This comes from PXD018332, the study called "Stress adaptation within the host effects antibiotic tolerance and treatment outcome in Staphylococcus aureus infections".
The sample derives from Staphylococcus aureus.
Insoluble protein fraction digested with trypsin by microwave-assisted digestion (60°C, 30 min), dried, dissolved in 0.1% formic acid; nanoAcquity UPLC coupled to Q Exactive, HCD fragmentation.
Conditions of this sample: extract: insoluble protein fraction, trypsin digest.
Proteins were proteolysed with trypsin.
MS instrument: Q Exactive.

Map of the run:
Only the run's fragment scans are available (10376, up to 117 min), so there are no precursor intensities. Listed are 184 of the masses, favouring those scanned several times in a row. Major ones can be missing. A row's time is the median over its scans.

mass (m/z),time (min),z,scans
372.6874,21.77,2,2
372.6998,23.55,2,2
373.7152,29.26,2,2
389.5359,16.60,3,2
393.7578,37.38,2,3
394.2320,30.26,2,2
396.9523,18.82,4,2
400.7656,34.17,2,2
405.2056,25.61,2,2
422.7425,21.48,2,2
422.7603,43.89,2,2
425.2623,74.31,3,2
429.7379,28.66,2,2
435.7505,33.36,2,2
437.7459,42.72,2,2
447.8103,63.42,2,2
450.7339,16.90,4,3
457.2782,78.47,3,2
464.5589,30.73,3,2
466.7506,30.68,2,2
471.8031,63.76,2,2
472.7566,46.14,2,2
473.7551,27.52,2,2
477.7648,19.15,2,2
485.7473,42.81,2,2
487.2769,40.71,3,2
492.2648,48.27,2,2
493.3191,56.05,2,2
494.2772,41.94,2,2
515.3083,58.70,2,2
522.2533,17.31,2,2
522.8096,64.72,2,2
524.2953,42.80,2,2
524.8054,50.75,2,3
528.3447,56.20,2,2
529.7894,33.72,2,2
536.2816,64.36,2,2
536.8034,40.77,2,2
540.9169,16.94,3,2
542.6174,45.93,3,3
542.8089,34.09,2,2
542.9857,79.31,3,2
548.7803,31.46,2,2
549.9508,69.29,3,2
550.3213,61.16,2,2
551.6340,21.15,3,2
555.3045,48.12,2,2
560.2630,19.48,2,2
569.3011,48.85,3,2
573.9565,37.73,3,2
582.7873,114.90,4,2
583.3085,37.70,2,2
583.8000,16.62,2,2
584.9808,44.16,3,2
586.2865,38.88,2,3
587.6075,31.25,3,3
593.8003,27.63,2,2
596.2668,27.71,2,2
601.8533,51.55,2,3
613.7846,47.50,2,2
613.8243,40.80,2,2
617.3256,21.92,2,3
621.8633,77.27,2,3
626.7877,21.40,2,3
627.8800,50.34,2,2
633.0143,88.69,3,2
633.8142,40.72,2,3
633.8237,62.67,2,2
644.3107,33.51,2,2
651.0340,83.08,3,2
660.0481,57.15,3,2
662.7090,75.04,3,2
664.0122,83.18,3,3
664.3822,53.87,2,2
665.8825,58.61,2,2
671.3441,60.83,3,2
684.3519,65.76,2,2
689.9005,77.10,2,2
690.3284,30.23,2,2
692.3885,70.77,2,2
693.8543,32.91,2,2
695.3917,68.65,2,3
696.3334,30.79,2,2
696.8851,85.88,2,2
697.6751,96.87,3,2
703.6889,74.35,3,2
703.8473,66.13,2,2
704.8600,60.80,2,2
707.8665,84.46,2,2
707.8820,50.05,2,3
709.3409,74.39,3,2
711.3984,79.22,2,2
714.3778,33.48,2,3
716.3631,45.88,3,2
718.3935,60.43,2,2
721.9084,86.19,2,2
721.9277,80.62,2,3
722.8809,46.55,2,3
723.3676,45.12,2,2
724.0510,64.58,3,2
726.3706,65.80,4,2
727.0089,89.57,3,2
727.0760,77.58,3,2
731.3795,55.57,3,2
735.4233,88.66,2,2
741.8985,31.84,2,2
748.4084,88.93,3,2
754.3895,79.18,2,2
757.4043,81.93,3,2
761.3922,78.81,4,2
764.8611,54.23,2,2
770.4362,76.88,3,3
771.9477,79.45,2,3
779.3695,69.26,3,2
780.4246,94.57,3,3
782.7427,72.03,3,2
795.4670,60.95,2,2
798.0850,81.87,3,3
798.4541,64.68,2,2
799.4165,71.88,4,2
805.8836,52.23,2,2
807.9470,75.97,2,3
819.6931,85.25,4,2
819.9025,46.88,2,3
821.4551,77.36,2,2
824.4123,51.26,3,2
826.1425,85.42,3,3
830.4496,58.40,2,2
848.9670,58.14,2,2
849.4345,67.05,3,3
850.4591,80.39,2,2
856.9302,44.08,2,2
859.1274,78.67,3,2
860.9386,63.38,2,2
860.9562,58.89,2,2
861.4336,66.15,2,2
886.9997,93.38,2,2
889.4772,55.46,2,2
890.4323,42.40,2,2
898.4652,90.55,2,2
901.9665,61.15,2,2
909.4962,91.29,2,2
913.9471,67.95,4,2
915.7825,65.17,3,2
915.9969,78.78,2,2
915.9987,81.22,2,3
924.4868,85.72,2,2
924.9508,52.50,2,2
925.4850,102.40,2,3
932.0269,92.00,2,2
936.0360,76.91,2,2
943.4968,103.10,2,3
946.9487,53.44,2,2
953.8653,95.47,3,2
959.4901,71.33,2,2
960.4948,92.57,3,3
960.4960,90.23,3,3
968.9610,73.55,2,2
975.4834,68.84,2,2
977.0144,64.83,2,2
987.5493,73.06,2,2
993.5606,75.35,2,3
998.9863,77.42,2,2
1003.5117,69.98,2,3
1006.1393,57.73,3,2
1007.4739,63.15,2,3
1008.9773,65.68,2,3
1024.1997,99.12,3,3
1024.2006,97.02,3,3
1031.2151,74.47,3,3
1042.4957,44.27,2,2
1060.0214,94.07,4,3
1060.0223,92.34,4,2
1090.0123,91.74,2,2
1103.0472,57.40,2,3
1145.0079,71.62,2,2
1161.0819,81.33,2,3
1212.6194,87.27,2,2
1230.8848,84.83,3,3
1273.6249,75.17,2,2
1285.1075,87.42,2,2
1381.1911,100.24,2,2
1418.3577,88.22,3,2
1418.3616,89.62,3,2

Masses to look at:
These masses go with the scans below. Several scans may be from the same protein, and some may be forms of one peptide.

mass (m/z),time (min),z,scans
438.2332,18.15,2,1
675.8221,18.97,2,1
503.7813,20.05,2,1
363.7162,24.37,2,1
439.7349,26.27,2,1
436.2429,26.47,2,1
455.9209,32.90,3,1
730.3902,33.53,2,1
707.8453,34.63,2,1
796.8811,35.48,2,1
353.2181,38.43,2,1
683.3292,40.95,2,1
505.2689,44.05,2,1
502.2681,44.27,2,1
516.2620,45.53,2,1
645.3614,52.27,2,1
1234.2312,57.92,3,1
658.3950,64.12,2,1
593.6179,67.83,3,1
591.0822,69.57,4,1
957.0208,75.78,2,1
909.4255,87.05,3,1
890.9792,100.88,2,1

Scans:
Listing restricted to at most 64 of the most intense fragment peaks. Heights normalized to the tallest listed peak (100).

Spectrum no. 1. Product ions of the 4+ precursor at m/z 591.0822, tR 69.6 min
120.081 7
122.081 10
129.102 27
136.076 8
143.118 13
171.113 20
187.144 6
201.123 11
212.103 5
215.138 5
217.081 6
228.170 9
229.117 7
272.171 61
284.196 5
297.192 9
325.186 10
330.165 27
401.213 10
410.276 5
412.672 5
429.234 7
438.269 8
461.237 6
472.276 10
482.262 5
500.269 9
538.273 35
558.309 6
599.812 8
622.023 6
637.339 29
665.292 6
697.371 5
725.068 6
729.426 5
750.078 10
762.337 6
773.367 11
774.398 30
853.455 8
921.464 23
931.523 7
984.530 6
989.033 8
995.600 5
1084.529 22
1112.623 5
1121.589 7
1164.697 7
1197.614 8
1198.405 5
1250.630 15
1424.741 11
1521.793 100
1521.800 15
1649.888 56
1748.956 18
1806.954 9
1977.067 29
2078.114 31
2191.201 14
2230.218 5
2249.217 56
Matches:
* LGLTDIVKPGGLLYFHVHEPR	99%
Labelled peaks: 1521.793 (y(13)) | 272.171 (y(2)) | 1649.888 (y(14)) | 538.273 (y(4)) | 2078.114 (y(18)) | 774.398 (y(6)) | 1977.067 (y(17)) | 637.339 (y(5)) | 330.165 (int(LTD)) | 921.464 (y(7)) | 1084.529 (y(8)) | 171.113 (b(2)) | 1748.956 (y(15)) | 2191.201 (y(19)) | 143.118 (a(2)) | 201.123 (int(DI-CO)) | 1424.741 (y(12)) | 750.078 (y(20)+++) | 401.213 (y(3)) | 325.186 (int(PGGL)) | 472.276 (a(5)) | 500.269 (b(5)) | 228.170 (int(VK)) | 438.269 (int(PGGLL)) | 136.076 (imm(Y)) | 989.033 (y(17)++) | 1197.614 (y(9)) | 429.234 (int(TDIV)) | 120.081 (imm(F)) | 229.117 (int(DI)) | 931.523 (y(16)++) | 1164.697 (b(12)) | 461.237 (y(7)++) | 217.081 (int(TD)) | 187.144 (int(LT-CO)) | 215.138 (int(LT)) | 2230.218 (y(20)-H2O) | 284.196 (b(3)) | 212.103 (int(PGG)) | 482.262 (b(5)-H2O)

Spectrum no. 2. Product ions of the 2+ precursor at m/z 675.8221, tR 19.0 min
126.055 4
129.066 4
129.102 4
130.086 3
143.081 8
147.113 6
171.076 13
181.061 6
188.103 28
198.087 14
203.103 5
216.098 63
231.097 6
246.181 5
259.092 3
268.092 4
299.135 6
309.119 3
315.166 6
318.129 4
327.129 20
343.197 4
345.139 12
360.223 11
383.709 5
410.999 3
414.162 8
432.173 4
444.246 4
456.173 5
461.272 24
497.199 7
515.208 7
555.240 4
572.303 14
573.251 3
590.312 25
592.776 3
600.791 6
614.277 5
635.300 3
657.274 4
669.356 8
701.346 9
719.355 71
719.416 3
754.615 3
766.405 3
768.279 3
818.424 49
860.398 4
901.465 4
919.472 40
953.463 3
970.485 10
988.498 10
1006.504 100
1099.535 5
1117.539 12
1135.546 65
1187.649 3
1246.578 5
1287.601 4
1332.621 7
Matches:
* NTESTVEETNVK	99%
Labelled peaks: 1006.504 (y(9)) | 719.355 (y(6)) | 1135.546 (y(10)) | 216.098 (b(2)) | 818.424 (y(7)) | 919.472 (y(8)) | 188.103 (a(2)) | 590.312 (y(5)) | 461.272 (y(4)) | 327.129 (b(3)-H2O) | 572.303 (y(5)-H2O) | 198.087 (b(2)-H2O) | 345.139 (b(3)) | 1117.539 (y(10)-H2O) | 360.223 (y(3)) | 988.498 (y(9)-H2O) | 701.346 (y(6)-H2O) | 414.162 (b(4)-H2O) | 515.208 (b(5)-H2O) | 231.097 (int(TE)) | 147.113 (y(1)) | 315.166 (int(TNV)) | 246.181 (y(2)) | 203.103 (int(TE-CO)) | 614.277 (b(6)-H2O) | 318.129 (int(TES)) | 901.465 (y(8)-H2O) | 432.173 (b(4)) | 129.102 (y(1)-H2O) | 444.246 (y(4)-NH3) | 343.197 (y(3)-NH3) | 130.086 (y(1)-NH3) | 259.092 (int(EE))

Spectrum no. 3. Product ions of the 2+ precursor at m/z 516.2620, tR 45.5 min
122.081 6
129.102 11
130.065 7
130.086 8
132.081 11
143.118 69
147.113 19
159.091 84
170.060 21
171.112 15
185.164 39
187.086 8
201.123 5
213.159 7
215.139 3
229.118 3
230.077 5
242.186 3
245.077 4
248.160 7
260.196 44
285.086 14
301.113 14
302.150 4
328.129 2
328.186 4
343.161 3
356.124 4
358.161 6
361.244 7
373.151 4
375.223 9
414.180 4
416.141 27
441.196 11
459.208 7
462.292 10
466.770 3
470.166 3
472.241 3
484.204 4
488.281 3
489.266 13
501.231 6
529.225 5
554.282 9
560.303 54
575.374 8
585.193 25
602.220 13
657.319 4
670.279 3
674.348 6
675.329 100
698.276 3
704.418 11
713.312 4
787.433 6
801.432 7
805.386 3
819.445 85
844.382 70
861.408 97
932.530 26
Matches:
* GLWDANDIK	99%
Labelled peaks: 675.329 (y(6)) | 861.408 (y(7)) | 159.091 (imm(W)) | 844.382 (y(7)-NH3) | 143.118 (a(2)) | 560.303 (y(5)) | 260.196 (y(2)) | 416.141 (int(DAND)) | 147.113 (y(1)) | 171.112 (b(2)) | 301.113 (int(DAN)) | 489.266 (y(4)) | 129.102 (y(1)-H2O) | 375.223 (y(3)) | 130.086 (y(1)-NH3) | 230.077 (int(ND)) | 201.123 (int(DI-CO)) | 373.151 (int(WDA)) | 657.319 (y(6)-H2O) | 229.118 (int(DI)) | 472.241 (y(4)-NH3) | 343.161 (int(NDI)) | 242.186 (y(2)-H2O)

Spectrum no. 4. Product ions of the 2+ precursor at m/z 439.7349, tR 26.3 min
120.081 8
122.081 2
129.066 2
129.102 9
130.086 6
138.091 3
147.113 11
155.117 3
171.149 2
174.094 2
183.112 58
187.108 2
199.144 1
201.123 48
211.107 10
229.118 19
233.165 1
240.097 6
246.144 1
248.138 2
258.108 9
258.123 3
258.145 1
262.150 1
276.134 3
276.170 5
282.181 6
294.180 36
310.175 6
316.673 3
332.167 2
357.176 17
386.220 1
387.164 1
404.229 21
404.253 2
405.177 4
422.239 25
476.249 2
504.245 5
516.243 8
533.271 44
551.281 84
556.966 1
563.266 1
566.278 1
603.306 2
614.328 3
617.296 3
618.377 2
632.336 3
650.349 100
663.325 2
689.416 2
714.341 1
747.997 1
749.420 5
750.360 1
Matches:
* EVVEQFK	99%
Labelled peaks: 650.349 (y(5)) | 551.281 (y(4)) | 201.123 (a(2)) | 533.271 (y(4)-H2O) | 294.180 (y(2)) | 422.239 (y(3)) | 404.229 (y(3)-H2O) | 229.118 (b(2)) | 357.176 (int(VEQ)) | 147.113 (y(1)) | 211.107 (b(2)-H2O) | 258.108 (int(EQ)) | 129.102 (y(1)-H2O) | 120.081 (imm(F)) | 240.097 (int(EQ-H2O)) | 310.175 (b(3)-H2O) | 130.086 (y(1)-NH3) | 504.245 (int(VEQF)) | 749.420 (y(6)) | 276.170 (y(2)-H2O) | 405.177 (int(EQF)) | 632.336 (y(5)-H2O) | 276.134 (int(QF)) | 316.673 (y(5)-H2O++) | 248.138 (int(QF-CO)) | 171.149 (int(VV-CO)) | 199.144 (int(VV)) | 714.341 (b(6)-H2O) | 387.164 (int(EQF-H2O))

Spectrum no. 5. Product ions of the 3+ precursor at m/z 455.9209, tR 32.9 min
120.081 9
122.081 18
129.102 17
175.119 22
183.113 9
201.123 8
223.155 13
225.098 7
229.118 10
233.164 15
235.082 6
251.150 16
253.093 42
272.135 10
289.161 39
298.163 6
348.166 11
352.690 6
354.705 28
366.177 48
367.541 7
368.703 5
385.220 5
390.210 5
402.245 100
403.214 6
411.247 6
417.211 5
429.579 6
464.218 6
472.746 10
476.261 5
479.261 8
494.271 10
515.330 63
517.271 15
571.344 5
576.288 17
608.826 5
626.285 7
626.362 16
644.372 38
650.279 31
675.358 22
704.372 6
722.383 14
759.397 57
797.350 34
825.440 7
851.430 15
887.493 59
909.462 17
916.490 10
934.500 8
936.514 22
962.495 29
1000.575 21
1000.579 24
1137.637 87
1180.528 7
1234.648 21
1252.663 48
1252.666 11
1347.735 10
Matches:
* LDHLKDELLNR	99%
Labelled peaks: 402.245 (y(3)) | 1137.637 (y(9)) | 515.330 (y(4)) | 887.493 (y(7)) | 759.397 (y(6)) | 1252.663 (y(10)) | 366.177 (b(3)) | 253.093 (int(DH)) | 289.161 (y(2)) | 644.372 (y(5)) | 1000.579 (y(8)) | 175.119 (y(1)) | 1234.648 (y(10)-H2O) | 251.150 (int(HL)) | 626.362 (y(5)-H2O) | 851.430 (b(7)) | 722.383 (b(6)) | 223.155 (int(HL-CO)) | 348.166 (b(3)-H2O) | 494.271 (int(DHLK)) | 272.135 (y(2)-NH3) | 229.118 (b(2)) | 479.261 (b(4)) | 201.123 (a(2)) | 225.098 (int(DH-CO)) | 704.372 (b(6)-H2O) | 352.690 (b(6)-H2O++) | 417.211 (b(7)-H2O++) | 385.220 (y(3)-NH3)

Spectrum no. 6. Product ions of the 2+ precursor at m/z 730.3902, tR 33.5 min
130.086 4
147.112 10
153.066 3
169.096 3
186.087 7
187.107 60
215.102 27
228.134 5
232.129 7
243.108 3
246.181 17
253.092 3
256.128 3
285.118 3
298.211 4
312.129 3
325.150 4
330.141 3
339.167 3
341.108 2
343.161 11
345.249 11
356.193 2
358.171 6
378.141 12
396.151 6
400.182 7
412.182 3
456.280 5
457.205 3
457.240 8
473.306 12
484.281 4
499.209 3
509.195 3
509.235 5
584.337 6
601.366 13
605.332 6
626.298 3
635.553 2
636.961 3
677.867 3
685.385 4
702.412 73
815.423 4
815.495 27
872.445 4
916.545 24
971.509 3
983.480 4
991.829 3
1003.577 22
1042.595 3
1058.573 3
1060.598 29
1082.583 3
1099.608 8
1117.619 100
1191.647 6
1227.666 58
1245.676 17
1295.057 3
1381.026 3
Matches:
* DVQGGSTITQQVVK	99%
Labelled peaks: 1117.619 (y(11)) | 702.412 (y(6)) | 187.107 (a(2)) | 1227.666 (y(12)-H2O) | 1060.598 (y(10)) | 215.102 (b(2)) | 815.495 (y(7)) | 916.545 (y(8)) | 1003.577 (y(9)) | 1245.676 (y(12)) | 246.181 (y(2)) | 601.366 (y(5)) | 473.306 (y(4)) | 345.249 (y(3)) | 343.161 (b(3)) | 147.112 (y(1)) | 457.240 (int(TQQV)) | 1099.608 (y(11)-H2O) | 400.182 (b(4)) | 186.087 (int(QG)) | 358.171 (int(TQQ)) | 584.337 (y(5)-NH3) | 456.280 (y(4)-NH3) | 228.134 (int(VQ)) | 325.150 (b(3)-H2O) | 130.086 (y(1)-NH3) | 685.385 (y(6)-NH3) | 243.108 (int(QGG)) | 1042.595 (y(10)-H2O) | 457.205 (b(5)) | 330.141 (int(QGGS)) | 356.193 (int(QQV))

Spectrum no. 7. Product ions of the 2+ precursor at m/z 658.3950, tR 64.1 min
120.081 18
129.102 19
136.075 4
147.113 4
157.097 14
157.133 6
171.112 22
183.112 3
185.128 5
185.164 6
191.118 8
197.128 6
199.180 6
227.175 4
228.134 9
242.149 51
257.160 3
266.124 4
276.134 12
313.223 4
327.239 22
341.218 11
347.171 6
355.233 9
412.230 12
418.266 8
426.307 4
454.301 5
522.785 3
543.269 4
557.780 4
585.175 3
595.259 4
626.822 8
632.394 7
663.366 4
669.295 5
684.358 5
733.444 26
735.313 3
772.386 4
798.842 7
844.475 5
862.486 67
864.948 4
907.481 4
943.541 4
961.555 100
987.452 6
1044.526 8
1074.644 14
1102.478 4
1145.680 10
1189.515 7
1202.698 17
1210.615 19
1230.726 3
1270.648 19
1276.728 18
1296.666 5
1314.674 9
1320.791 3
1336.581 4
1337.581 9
Matches:
* IGAIVETTLSALK	99%
Labelled peaks: 961.555 (y(9)) | 862.486 (y(8)) | 242.149 (b(3)) | 733.444 (y(7)) | 327.239 (a(4)) | 171.112 (b(2)) | 129.102 (y(1)-H2O) | 1202.698 (y(12)) | 1074.644 (y(10)) | 341.218 (int(GAIV)) | 1145.680 (y(11)) | 355.233 (b(4)) | 418.266 (y(4)) | 632.394 (y(6)) | 157.133 (int(AI-CO)) | 454.301 (b(5)) | 844.475 (y(8)-H2O) | 185.128 (int(AI)) | 313.223 (y(3)-H2O) | 147.113 (y(1)) | 943.541 (y(9)-H2O) | 426.307 (a(5))
Probably co-isolated: GVAFGAMFSDSEDLMHQK (3+), giving 157.097 (b(2)) | 228.134 (b(3)) | 412.230 (y(3)) | 543.269 (y(4)) | 987.452 (y(8)) | 1102.478 (y(9)) | 1189.515 (y(10)) | 1336.581 (y(11))

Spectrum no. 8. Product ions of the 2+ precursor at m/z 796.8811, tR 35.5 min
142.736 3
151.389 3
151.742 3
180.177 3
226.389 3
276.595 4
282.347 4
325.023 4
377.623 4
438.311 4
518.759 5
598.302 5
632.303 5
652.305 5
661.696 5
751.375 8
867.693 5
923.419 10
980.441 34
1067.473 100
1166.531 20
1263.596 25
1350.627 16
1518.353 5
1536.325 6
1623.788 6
Matches:
* EISPVSGGDVNEAYR	99%
Labelled peaks: 1067.473 (y(10)) | 980.441 (y(9)) | 1263.596 (y(12)) | 1350.627 (y(13)) | 923.419 (y(8)) | 751.375 (y(6)) | 652.305 (y(5)) | 632.303 (y(12)++)

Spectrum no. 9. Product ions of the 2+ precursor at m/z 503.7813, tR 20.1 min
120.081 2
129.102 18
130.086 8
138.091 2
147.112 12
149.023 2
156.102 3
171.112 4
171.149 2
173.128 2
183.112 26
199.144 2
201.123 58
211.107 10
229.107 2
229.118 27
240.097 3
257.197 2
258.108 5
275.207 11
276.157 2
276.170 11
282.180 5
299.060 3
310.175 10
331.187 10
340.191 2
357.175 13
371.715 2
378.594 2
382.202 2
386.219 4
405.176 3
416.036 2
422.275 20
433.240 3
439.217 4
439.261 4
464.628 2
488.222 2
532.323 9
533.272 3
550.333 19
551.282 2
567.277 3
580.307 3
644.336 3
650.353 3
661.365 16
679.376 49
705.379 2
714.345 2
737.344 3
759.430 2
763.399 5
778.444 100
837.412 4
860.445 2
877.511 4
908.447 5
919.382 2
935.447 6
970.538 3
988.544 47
Relative to scan 4, the neutral mass is about 128.09 Da heavier. Shared peaks include that scan's b(2) and y(1). Shifted by that mass: scan 4's y(2) to 422.275 (y(3) here), y(3) to 550.333 (y(4) here), y(4) to 679.376 (y(5) here), y(5) to 778.444 (y(6) here), y(6) to 877.511 (y(7) here).
Matches:
* EVVEQFKK	99%
Labelled peaks: 778.444 (y(6)) | 201.123 (a(2)) | 679.376 (y(5)) | 229.118 (b(2)) | 422.275 (y(3)) | 550.333 (y(4)) | 129.102 (y(1)-H2O) | 661.365 (y(5)-H2O) | 357.175 (int(VEQ)) | 147.112 (y(1)) | 276.170 (int(FK)) | 275.207 (y(2)) | 310.175 (b(3)-H2O) | 211.107 (b(2)-H2O) | 331.187 (y(5)-H2O++) | 532.323 (y(4)-H2O) | 130.086 (y(1)-NH3) | 258.108 (int(EQ)) | 439.261 (y(7)++) | 877.511 (y(7)) | 439.217 (b(4)-H2O) | 405.176 (int(EQF)) | 567.277 (b(5)-H2O) | 533.272 (int(EQFK)) | 240.097 (int(EQ-H2O)) | 860.445 (b(7)) | 714.345 (b(6)-H2O) | 199.144 (int(VV)) | 171.149 (int(VV-CO)) | 120.081 (imm(F)) | 340.191 (y(5)++) | 257.197 (y(2)-H2O)

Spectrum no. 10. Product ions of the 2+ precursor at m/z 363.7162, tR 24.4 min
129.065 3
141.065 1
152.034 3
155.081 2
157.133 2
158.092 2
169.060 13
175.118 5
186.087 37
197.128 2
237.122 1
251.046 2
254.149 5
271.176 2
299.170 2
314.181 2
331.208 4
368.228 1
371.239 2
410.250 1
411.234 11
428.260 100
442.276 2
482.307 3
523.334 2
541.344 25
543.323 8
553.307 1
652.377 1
Matches:
* GQIPGVR	99%
Labelled peaks: 428.260 (y(4)) | 186.087 (b(2)) | 541.344 (y(5)) | 169.060 (b(2)-NH3) | 411.234 (y(4)-NH3) | 175.118 (y(1)) | 254.149 (int(PGV)) | 331.208 (y(3)) | 155.081 (int(PG)) | 158.092 (a(2)) | 271.176 (y(5)++) | 314.181 (y(3)-NH3) | 299.170 (b(3)) | 410.250 (y(4)-H2O) | 652.377 (y(6)-NH3)

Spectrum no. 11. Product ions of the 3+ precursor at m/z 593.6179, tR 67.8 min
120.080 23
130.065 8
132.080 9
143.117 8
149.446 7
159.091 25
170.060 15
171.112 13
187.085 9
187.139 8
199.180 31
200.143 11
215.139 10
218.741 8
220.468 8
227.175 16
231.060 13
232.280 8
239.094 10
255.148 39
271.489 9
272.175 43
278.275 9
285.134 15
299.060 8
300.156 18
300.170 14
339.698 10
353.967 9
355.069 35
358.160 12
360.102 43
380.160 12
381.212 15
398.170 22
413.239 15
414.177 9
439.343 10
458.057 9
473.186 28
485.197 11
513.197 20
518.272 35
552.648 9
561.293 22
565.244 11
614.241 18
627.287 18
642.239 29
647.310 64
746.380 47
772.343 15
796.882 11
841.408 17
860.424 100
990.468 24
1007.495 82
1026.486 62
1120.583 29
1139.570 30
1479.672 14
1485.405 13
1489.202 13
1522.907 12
Matches:
* WLDDELFNVEHFSK	99%
Labelled peaks: 860.424 (y(7)) | 1007.495 (y(8)) | 647.310 (y(5)) | 746.380 (y(6)) | 360.102 (int(DDE)) | 272.175 (a(2)) | 518.272 (y(4)) | 1120.583 (y(9)) | 473.186 (int(LDDE)) | 159.091 (imm(W)) | 990.468 (y(8)-NH3) | 120.080 (imm(F)) | 381.212 (y(3)) | 285.134 (int(HF)) | 772.343 (b(6)) | 1479.672 (y(12)) | 300.170 (b(2)) | 231.060 (int(DD)) | 358.160 (int(DEL)) | 796.882 (y(13)++) | 414.177 (int(EHF))

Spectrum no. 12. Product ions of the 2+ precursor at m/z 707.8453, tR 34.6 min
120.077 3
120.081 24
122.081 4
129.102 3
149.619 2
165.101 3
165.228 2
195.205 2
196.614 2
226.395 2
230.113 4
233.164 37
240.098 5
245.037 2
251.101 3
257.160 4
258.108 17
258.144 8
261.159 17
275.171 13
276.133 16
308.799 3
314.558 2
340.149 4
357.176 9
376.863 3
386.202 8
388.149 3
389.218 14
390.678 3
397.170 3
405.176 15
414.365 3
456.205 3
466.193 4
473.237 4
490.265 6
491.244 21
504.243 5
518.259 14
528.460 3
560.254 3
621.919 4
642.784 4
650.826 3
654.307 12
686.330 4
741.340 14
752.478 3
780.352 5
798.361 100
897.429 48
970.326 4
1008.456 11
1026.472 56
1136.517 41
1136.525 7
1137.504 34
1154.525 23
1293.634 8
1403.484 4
Matches:
* IFQEVGSYSEQK	99%
Labelled peaks: 798.361 (y(7)) | 1026.472 (y(9)) | 897.429 (y(8)) | 233.164 (a(2)) | 1137.504 (y(10)-NH3) | 120.081 (imm(F)) | 1154.525 (y(10)) | 491.244 (y(4)) | 258.108 (int(QE)) | 261.159 (b(2)) | 276.133 (int(FQ)) | 405.176 (int(FQE)) | 389.218 (b(3)) | 741.340 (y(6)) | 518.259 (b(4)) | 275.171 (y(2)) | 654.307 (y(5)) | 1008.456 (y(9)-H2O) | 357.176 (int(QEV)) | 258.144 (y(2)-NH3) | 386.202 (y(3)-H2O) | 1136.525 (y(10)-H2O) | 490.265 (a(4)) | 504.243 (int(FQEV)) | 780.352 (y(7)-H2O) | 240.098 (int(QE-H2O)) | 230.113 (int(QE-CO)) | 257.160 (y(2)-H2O) | 642.784 (y(11)-NH3++) | 473.237 (y(4)-H2O) | 251.101 (int(SY)) | 390.678 (y(7)-H2O++) | 129.102 (y(1)-H2O)

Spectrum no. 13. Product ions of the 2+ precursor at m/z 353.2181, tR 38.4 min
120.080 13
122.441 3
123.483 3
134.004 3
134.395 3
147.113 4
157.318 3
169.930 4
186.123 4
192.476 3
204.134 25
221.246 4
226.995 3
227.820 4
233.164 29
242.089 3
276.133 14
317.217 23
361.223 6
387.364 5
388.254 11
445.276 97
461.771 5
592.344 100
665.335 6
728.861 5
Matches:
* LFGAIGK	99%
Labelled peaks: 592.344 (y(6)) | 445.276 (y(5)) | 233.164 (a(2)) | 204.134 (y(2)) | 317.217 (y(3)) | 276.133 (int(FGA)) | 120.080 (imm(F)) | 388.254 (y(4)) | 147.113 (y(1)) | 186.123 (y(2)-H2O)

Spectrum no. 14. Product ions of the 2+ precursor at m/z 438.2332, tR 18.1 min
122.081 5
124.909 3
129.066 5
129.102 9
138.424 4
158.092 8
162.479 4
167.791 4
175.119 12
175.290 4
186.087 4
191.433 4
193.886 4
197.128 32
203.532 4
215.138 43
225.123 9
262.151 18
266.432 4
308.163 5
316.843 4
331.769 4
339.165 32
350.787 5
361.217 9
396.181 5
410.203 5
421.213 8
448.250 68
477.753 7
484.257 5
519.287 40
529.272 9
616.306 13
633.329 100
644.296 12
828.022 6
Matches:
* EINASVSR	99%
Labelled peaks: 633.329 (y(6)) | 448.250 (y(4)) | 215.138 (a(2)) | 519.287 (y(5)) | 339.165 (b(3)-H2O) | 262.151 (y(2)) | 616.306 (y(6)-NH3) | 175.119 (y(1)) | 361.217 (y(3)) | 225.123 (b(2)-H2O) | 158.092 (y(1)-NH3) | 410.203 (b(4)-H2O) | 308.163 (y(6)-H2O++) | 186.087 (int(NA))

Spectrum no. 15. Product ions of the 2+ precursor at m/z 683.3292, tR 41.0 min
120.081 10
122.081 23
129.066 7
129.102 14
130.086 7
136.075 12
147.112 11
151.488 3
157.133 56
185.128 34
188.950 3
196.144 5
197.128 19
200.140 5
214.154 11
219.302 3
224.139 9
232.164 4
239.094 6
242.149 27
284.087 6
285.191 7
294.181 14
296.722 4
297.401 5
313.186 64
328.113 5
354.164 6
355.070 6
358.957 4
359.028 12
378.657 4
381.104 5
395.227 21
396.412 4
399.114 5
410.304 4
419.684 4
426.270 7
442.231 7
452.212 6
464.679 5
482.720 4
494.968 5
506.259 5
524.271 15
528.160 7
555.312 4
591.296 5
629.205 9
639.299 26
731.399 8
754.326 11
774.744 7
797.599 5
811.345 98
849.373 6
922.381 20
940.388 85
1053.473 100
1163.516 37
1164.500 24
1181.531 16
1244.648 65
Matches:
* ALQIEGDDETFK	99%
Labelled peaks: 1053.473 (y(9)) | 811.345 (y(7)) | 940.388 (y(8)) | 313.186 (b(3)) | 157.133 (a(2)) | 1163.516 (y(10)-H2O) | 185.128 (b(2)) | 242.149 (int(LQ)) | 639.299 (y(5)) | 1164.500 (y(10)-NH3) | 395.227 (y(3)) | 922.381 (y(8)-H2O) | 1181.531 (y(10)) | 524.271 (y(4)) | 294.181 (y(2)) | 129.102 (y(1)-H2O) | 214.154 (int(LQ-CO)) | 754.326 (y(6)) | 147.112 (y(1)) | 120.081 (imm(F)) | 426.270 (b(4)) | 130.086 (y(1)-NH3) | 285.191 (a(3)) | 506.259 (y(4)-H2O) | 555.312 (b(5))

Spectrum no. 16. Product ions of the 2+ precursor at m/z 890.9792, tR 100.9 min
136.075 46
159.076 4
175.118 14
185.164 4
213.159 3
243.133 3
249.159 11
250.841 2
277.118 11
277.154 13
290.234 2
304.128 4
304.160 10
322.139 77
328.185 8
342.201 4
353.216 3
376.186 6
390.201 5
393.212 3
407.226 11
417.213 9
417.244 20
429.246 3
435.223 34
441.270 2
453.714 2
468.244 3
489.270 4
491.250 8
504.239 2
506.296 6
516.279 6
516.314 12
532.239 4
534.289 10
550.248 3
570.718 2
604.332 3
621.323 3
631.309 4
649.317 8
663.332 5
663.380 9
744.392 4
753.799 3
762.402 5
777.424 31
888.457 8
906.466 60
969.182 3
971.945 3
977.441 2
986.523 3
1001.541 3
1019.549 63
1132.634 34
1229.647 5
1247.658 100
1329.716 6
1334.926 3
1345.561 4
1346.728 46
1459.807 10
Matches:
* SAYLVDLLENFVLER	99%
Labelled peaks: 1247.658 (y(10)) | 322.139 (b(3)) | 1019.549 (y(8)) | 906.466 (y(7)) | 1346.728 (y(11)) | 136.075 (imm(Y)) | 435.223 (b(4)) | 1132.634 (y(9)) | 777.424 (y(6)) | 417.244 (y(3)) | 175.118 (y(1)) | 277.154 (int(YL)) | 516.314 (y(4)) | 407.226 (a(4)) | 249.159 (int(YL-CO)) | 534.289 (b(5)) | 304.160 (y(2)) | 1459.807 (y(12)) | 663.380 (y(5)) | 417.213 (b(4)-H2O) | 491.250 (int(YLVD)) | 649.317 (b(6)) | 328.185 (int(LVD)) | 888.457 (y(7)-H2O) | 516.279 (b(5)-H2O) | 506.296 (a(5)) | 762.402 (b(7)) | 1229.647 (y(10)-H2O) | 631.309 (b(6)-H2O) | 342.201 (int(DLL)) | 304.128 (b(3)-H2O) | 159.076 (b(2)) | 744.392 (b(7)-H2O) | 185.164 (int(LV-CO)) | 489.270 (int(FVLE)) | 213.159 (int(LV)) | 621.323 (a(6)) | 1001.541 (y(8)-H2O) | 986.523 (b(9)-H2O) | 243.133 (int(LE)) | 441.270 (int(LVDL))

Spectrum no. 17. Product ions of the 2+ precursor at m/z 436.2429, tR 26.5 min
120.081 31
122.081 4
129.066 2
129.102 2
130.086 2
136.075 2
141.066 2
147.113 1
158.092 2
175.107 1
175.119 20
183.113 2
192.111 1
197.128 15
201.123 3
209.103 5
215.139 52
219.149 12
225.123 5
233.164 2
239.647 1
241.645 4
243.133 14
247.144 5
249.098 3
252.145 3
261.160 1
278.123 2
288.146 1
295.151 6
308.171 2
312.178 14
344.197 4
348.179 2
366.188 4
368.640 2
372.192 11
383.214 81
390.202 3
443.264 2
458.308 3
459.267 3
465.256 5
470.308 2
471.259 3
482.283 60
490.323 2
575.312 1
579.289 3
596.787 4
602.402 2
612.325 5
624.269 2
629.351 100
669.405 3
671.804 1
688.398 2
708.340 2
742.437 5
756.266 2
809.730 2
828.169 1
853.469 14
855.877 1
Matches:
* ELFVAHR	99%
Labelled peaks: 629.351 (y(5)) | 383.214 (y(3)) | 482.283 (y(4)) | 215.139 (a(2)) | 120.081 (imm(F)) | 175.119 (y(1)) | 312.178 (y(2)) | 243.133 (b(2)) | 219.149 (int(FV-CO)) | 372.192 (b(3)-H2O) | 295.151 (y(2)-NH3) | 742.437 (y(6)) | 465.256 (y(4)-NH3) | 247.144 (int(FV)) | 612.325 (y(5)-NH3) | 209.103 (int(AH)) | 225.123 (b(2)-H2O) | 366.188 (y(3)-NH3) | 241.645 (y(4)++) | 471.259 (b(4)-H2O) | 390.202 (b(3)) | 233.164 (int(LF-CO)) | 308.171 (int(VAH)) | 158.092 (y(1)-NH3) | 261.160 (int(LF))

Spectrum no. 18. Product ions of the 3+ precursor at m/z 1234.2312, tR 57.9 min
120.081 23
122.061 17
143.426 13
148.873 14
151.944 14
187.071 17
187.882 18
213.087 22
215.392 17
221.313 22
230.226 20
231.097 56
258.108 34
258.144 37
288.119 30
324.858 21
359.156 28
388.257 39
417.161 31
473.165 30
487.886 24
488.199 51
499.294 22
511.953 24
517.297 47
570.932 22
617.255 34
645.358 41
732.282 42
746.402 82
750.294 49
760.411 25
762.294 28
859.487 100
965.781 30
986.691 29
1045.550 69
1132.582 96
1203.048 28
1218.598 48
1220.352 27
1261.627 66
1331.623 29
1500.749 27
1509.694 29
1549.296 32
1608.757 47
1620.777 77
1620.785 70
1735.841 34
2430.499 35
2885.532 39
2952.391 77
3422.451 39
Matches:
* TEGEAFDPNIHQAVVQDDNPDFESGEITQELQK	99%
Labelled peaks: 859.487 (y(7)) | 1132.582 (y(10)) | 746.402 (y(6)) | 1620.777 (y(14)) | 1045.550 (y(9)) | 1261.627 (y(11)) | 231.097 (b(2)) | 488.199 (b(5)) | 750.294 (b(7)) | 517.297 (y(4)) | 1608.757 (b(15)) | 732.282 (b(7)-H2O) | 645.358 (y(5)) | 388.257 (y(3)) | 258.144 (y(2)-NH3) | 258.108 (int(QE)) | 617.255 (b(6)-H2O) | 417.161 (b(4)) | 288.119 (b(3)) | 473.165 (int(QDDN)) | 1509.694 (b(14)) | 359.156 (int(TQE)) | 120.081 (imm(F)) | 213.087 (b(2)-H2O) | 187.071 (int(EG))

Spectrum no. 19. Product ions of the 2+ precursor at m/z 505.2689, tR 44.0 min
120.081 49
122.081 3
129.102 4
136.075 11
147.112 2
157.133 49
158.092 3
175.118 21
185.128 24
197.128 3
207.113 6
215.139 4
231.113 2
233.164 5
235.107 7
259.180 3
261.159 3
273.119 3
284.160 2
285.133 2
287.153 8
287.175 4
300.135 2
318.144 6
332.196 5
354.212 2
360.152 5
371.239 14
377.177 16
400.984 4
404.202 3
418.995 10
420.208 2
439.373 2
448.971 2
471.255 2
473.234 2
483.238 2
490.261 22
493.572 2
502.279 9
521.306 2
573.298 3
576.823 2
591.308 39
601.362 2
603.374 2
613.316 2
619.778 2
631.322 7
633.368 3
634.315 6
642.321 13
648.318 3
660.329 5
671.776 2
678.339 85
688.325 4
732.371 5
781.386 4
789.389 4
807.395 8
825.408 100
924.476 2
Matches:
* ALFSTISDR	99%
Labelled peaks: 825.408 (y(7)) | 678.339 (y(6)) | 157.133 (a(2)) | 120.081 (imm(F)) | 591.308 (y(5)) | 185.128 (b(2)) | 490.261 (y(4)) | 175.118 (y(1)) | 377.177 (y(3)) | 807.395 (y(7)-H2O) | 287.153 (y(5)-H2O++) | 235.107 (int(FS)) | 207.113 (int(FS-CO)) | 360.152 (y(3)-NH3) | 233.164 (int(LF-CO)) | 332.196 (b(3)) | 660.329 (y(6)-H2O) | 215.139 (int(TI)) | 273.119 (y(2)-NH3) | 261.159 (int(LF)) | 573.298 (y(5)-H2O) | 404.202 (y(7)-H2O++) | 197.128 (int(TI-H2O)) | 158.092 (y(1)-NH3) | 473.234 (y(4)-NH3)

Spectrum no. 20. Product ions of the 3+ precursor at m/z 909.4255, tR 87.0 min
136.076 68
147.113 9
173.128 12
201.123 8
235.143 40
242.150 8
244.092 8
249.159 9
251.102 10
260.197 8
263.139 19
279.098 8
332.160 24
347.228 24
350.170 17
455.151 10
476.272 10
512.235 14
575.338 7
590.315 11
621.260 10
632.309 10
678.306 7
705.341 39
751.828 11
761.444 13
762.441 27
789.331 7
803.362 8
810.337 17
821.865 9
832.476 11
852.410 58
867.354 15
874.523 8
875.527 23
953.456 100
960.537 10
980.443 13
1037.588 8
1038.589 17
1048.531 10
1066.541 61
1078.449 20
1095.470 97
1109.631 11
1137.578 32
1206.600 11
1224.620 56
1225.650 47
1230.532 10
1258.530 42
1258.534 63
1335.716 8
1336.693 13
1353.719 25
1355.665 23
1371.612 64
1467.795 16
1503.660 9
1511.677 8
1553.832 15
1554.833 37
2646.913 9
Matches:
* DSDHLNQGLDYLMSALTFDNETVK	99%
Labelled peaks: 953.456 (y(8)) | 1095.470 (b(10)) | 136.076 (imm(Y)) | 1371.612 (b(12)) | 1258.534 (b(11)) | 1066.541 (y(9)) | 852.410 (y(7)) | 1224.620 (y(11)) | 705.341 (y(6)) | 1137.578 (y(10)) | 347.228 (y(3)) | 1078.449 (b(10)-NH3) | 810.337 (b(7)) | 867.354 (b(8)) | 980.443 (b(9)) | 173.128 (int(TV-CO)) | 590.315 (y(5)) | 1206.600 (y(11)-H2O) | 751.828 (b(13)++) | 251.102 (int(DY-CO)) | 1048.531 (y(9)-H2O) | 621.260 (b(11)-NH3++) | 1230.532 (a(11)) | 476.272 (y(4)) | 455.151 (b(4)) | 821.865 (b(15)-H2O++) | 147.113 (y(1)) | 244.092 (int(NE)) | 201.123 (int(TV)) | 279.098 (int(DY))

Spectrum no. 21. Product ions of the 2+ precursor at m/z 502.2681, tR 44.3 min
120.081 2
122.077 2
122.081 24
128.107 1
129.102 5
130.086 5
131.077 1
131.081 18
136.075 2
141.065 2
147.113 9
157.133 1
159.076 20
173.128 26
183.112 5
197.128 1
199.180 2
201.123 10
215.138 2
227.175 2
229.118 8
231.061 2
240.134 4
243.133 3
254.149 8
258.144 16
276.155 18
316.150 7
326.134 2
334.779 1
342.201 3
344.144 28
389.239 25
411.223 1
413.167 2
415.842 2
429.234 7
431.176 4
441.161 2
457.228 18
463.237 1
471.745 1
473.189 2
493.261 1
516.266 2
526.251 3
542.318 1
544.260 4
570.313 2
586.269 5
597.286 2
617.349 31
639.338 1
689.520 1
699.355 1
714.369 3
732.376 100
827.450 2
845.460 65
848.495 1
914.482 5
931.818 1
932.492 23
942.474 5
Matches:
* ASLDDIIEK	99%
Labelled peaks: 732.376 (y(6)) | 845.460 (y(7)) | 617.349 (y(5)) | 344.144 (int(LDD)) | 173.128 (int(SL-CO)) | 389.239 (y(3)) | 932.492 (y(8)) | 159.076 (b(2)) | 276.155 (y(2)) | 131.081 (a(2)) | 457.228 (int(LDDI)) | 258.144 (y(2)-H2O) | 201.123 (int(SL)) | 147.113 (y(1)) | 254.149 (b(3)-H2O) | 229.118 (int(LD)) | 316.150 (int(SLD)) | 914.482 (y(8)-H2O) | 129.102 (y(1)-H2O) | 130.086 (y(1)-NH3) | 183.112 (int(SL-H2O)) | 431.176 (int(SLDD)) | 243.133 (int(IE)) | 342.201 (int(DII)) | 714.369 (y(6)-H2O) | 199.180 (int(II-CO)) | 227.175 (int(II)) | 215.138 (int(IE-CO)) | 827.450 (y(7)-H2O) | 597.286 (b(6)-H2O) | 231.061 (int(DD)) | 141.065 (b(2)-H2O) | 493.261 (precursor-H2O++)

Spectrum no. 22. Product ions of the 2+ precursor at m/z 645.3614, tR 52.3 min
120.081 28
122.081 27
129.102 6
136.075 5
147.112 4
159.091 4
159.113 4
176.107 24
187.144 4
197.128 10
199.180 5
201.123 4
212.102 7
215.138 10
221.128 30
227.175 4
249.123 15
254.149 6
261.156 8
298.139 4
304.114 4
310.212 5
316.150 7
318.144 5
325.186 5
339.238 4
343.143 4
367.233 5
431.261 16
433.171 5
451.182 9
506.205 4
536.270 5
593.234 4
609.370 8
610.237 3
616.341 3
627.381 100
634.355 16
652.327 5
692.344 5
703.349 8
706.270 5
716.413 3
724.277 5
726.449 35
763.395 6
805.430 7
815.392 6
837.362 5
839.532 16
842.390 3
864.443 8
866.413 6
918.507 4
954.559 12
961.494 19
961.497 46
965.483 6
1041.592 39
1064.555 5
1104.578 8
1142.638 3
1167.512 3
Matches:
* FTSDIVPVGLNK	99%
Labelled peaks: 627.381 (y(6)) | 1041.592 (y(10)) | 726.449 (y(7)) | 221.128 (a(2)) | 120.081 (imm(F)) | 431.261 (y(4)) | 839.532 (y(8)) | 249.123 (b(2)) | 954.559 (y(9)) | 197.128 (int(VP)) | 451.182 (b(4)) | 261.156 (y(2)) | 316.150 (int(SDI)) | 254.149 (int(PVG)) | 129.102 (y(1)-H2O) | 318.144 (b(3)-H2O) | 310.212 (int(IVP)) | 433.171 (b(4)-H2O) | 367.233 (int(PVGL)) | 147.112 (y(1)) | 304.114 (int(TSD)) | 298.139 (int(SDI-H2O)) | 1142.638 (y(11))

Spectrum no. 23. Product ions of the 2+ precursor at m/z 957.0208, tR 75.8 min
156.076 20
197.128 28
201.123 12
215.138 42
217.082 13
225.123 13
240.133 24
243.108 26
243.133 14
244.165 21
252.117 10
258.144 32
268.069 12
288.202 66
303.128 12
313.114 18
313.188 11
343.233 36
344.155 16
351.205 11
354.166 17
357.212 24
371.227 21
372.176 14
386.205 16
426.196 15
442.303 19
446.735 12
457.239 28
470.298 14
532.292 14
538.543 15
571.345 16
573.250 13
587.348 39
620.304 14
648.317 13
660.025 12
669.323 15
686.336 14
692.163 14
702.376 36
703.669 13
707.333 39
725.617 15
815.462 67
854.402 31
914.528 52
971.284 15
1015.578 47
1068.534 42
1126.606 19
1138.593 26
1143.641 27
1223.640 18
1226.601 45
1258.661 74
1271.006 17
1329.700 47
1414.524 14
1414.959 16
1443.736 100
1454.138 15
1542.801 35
Matches:
* LSGLVNADQTVIDALDIR	99%
Labelled peaks: 1443.736 (y(13)) | 1258.661 (y(11)) | 815.462 (y(7)) | 288.202 (y(2)) | 914.528 (y(8)) | 1329.700 (y(12)) | 1015.578 (y(9)) | 587.348 (y(5)) | 343.233 (a(4)) | 702.376 (y(6)) | 1542.801 (y(14)) | 258.144 (b(3)) | 1143.641 (y(10)) | 357.212 (int(SGLV)) | 240.133 (b(3)-H2O) | 371.227 (b(4)) | 442.303 (a(5)) | 1126.606 (y(10)-NH3) | 386.205 (y(3)-NH3) | 470.298 (b(5)) | 201.123 (b(2))

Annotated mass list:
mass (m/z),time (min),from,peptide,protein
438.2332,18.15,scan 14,EINASVSR,addB
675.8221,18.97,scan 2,NTESTVEETNVK,grpE
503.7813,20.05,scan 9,EVVEQFKK,bclA
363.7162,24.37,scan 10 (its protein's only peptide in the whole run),GQIPGVR,rpsZ (rests on one peptide)
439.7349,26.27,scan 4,EVVEQFK,bclA
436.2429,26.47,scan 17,ELFVAHR,mgt
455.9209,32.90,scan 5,LDHLKDELLNR,Fructosamine kinase family protein (A0A641A7Z6)
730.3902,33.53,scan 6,DVQGGSTITQQVVK,mgt
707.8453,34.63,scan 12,IFQEVGSYSEQK,addB
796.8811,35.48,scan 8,EISPVSGGDVNEAYR,Fructosamine kinase family protein (A0A641A7Z6)
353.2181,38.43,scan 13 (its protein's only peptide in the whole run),LFGAIGK,pbp2 (rests on one peptide)
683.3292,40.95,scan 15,ALQIEGDDETFK,grpE
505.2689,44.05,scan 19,ALFSTISDR,mgt
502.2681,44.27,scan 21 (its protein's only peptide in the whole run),ASLDDIIEK,rsmB (rests on one peptide)
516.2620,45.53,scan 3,GLWDANDIK,Fructosamine kinase family protein (A0A641A7Z6)
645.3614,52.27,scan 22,FTSDIVPVGLNK,addB
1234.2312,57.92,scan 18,TEGEAFDPNIHQAVVQDDNPDFESGEITQELQK,grpE
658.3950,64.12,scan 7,IGAIVETTLSALK,addB
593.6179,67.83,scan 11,WLDDELFNVEHFSK,addB
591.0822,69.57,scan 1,LGLTDIVKPGGLLYFHVHEPR,addB
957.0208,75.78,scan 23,LSGLVNADQTVIDALDIR,addB
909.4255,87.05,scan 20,DSDHLNQGLDYLMSALTFDNETVK,addB
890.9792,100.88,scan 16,SAYLVDLLENFVLER,addB

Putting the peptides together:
- Scans 1, 7, 11, 12, 14, 16, 20, 22 and 23: 9 peptides of ATP-dependent helicase/deoxyribonuclease subunit B (addB, Q99VC4). These scans cover residues 75-86, 406-420, 427-440, 734-757, 770-777, 869-881, 982-1002, 1026-1043 and 1048-1059 of its 1157 residues.
- Scans 2, 15 and 18: 3 peptides of Protein GrpE (grpE, A0A6N3E1B2). These scans cover residues 11-22, 120-131 and 158-190 of its 208 residues.
- Scans 3, 5 and 8: 3 peptides of Fructosamine kinase family protein (D7S40_04830, A0A641A7Z6). These scans cover residues 16-30 and 146-165 of its 288 residues.
- Scans 4 and 9: 2 peptides of Putative long chain fatty acid-CoA ligase VraA (bclA, A0A0D6GTD2). These scans cover residues 309-316 of its 539 residues.
- Scans 6, 17 and 19: 3 peptides of Monofunctional glycosyltransferase (mgt, Q99T05). These scans cover residues 118-140 and 156-162 of its 269 residues.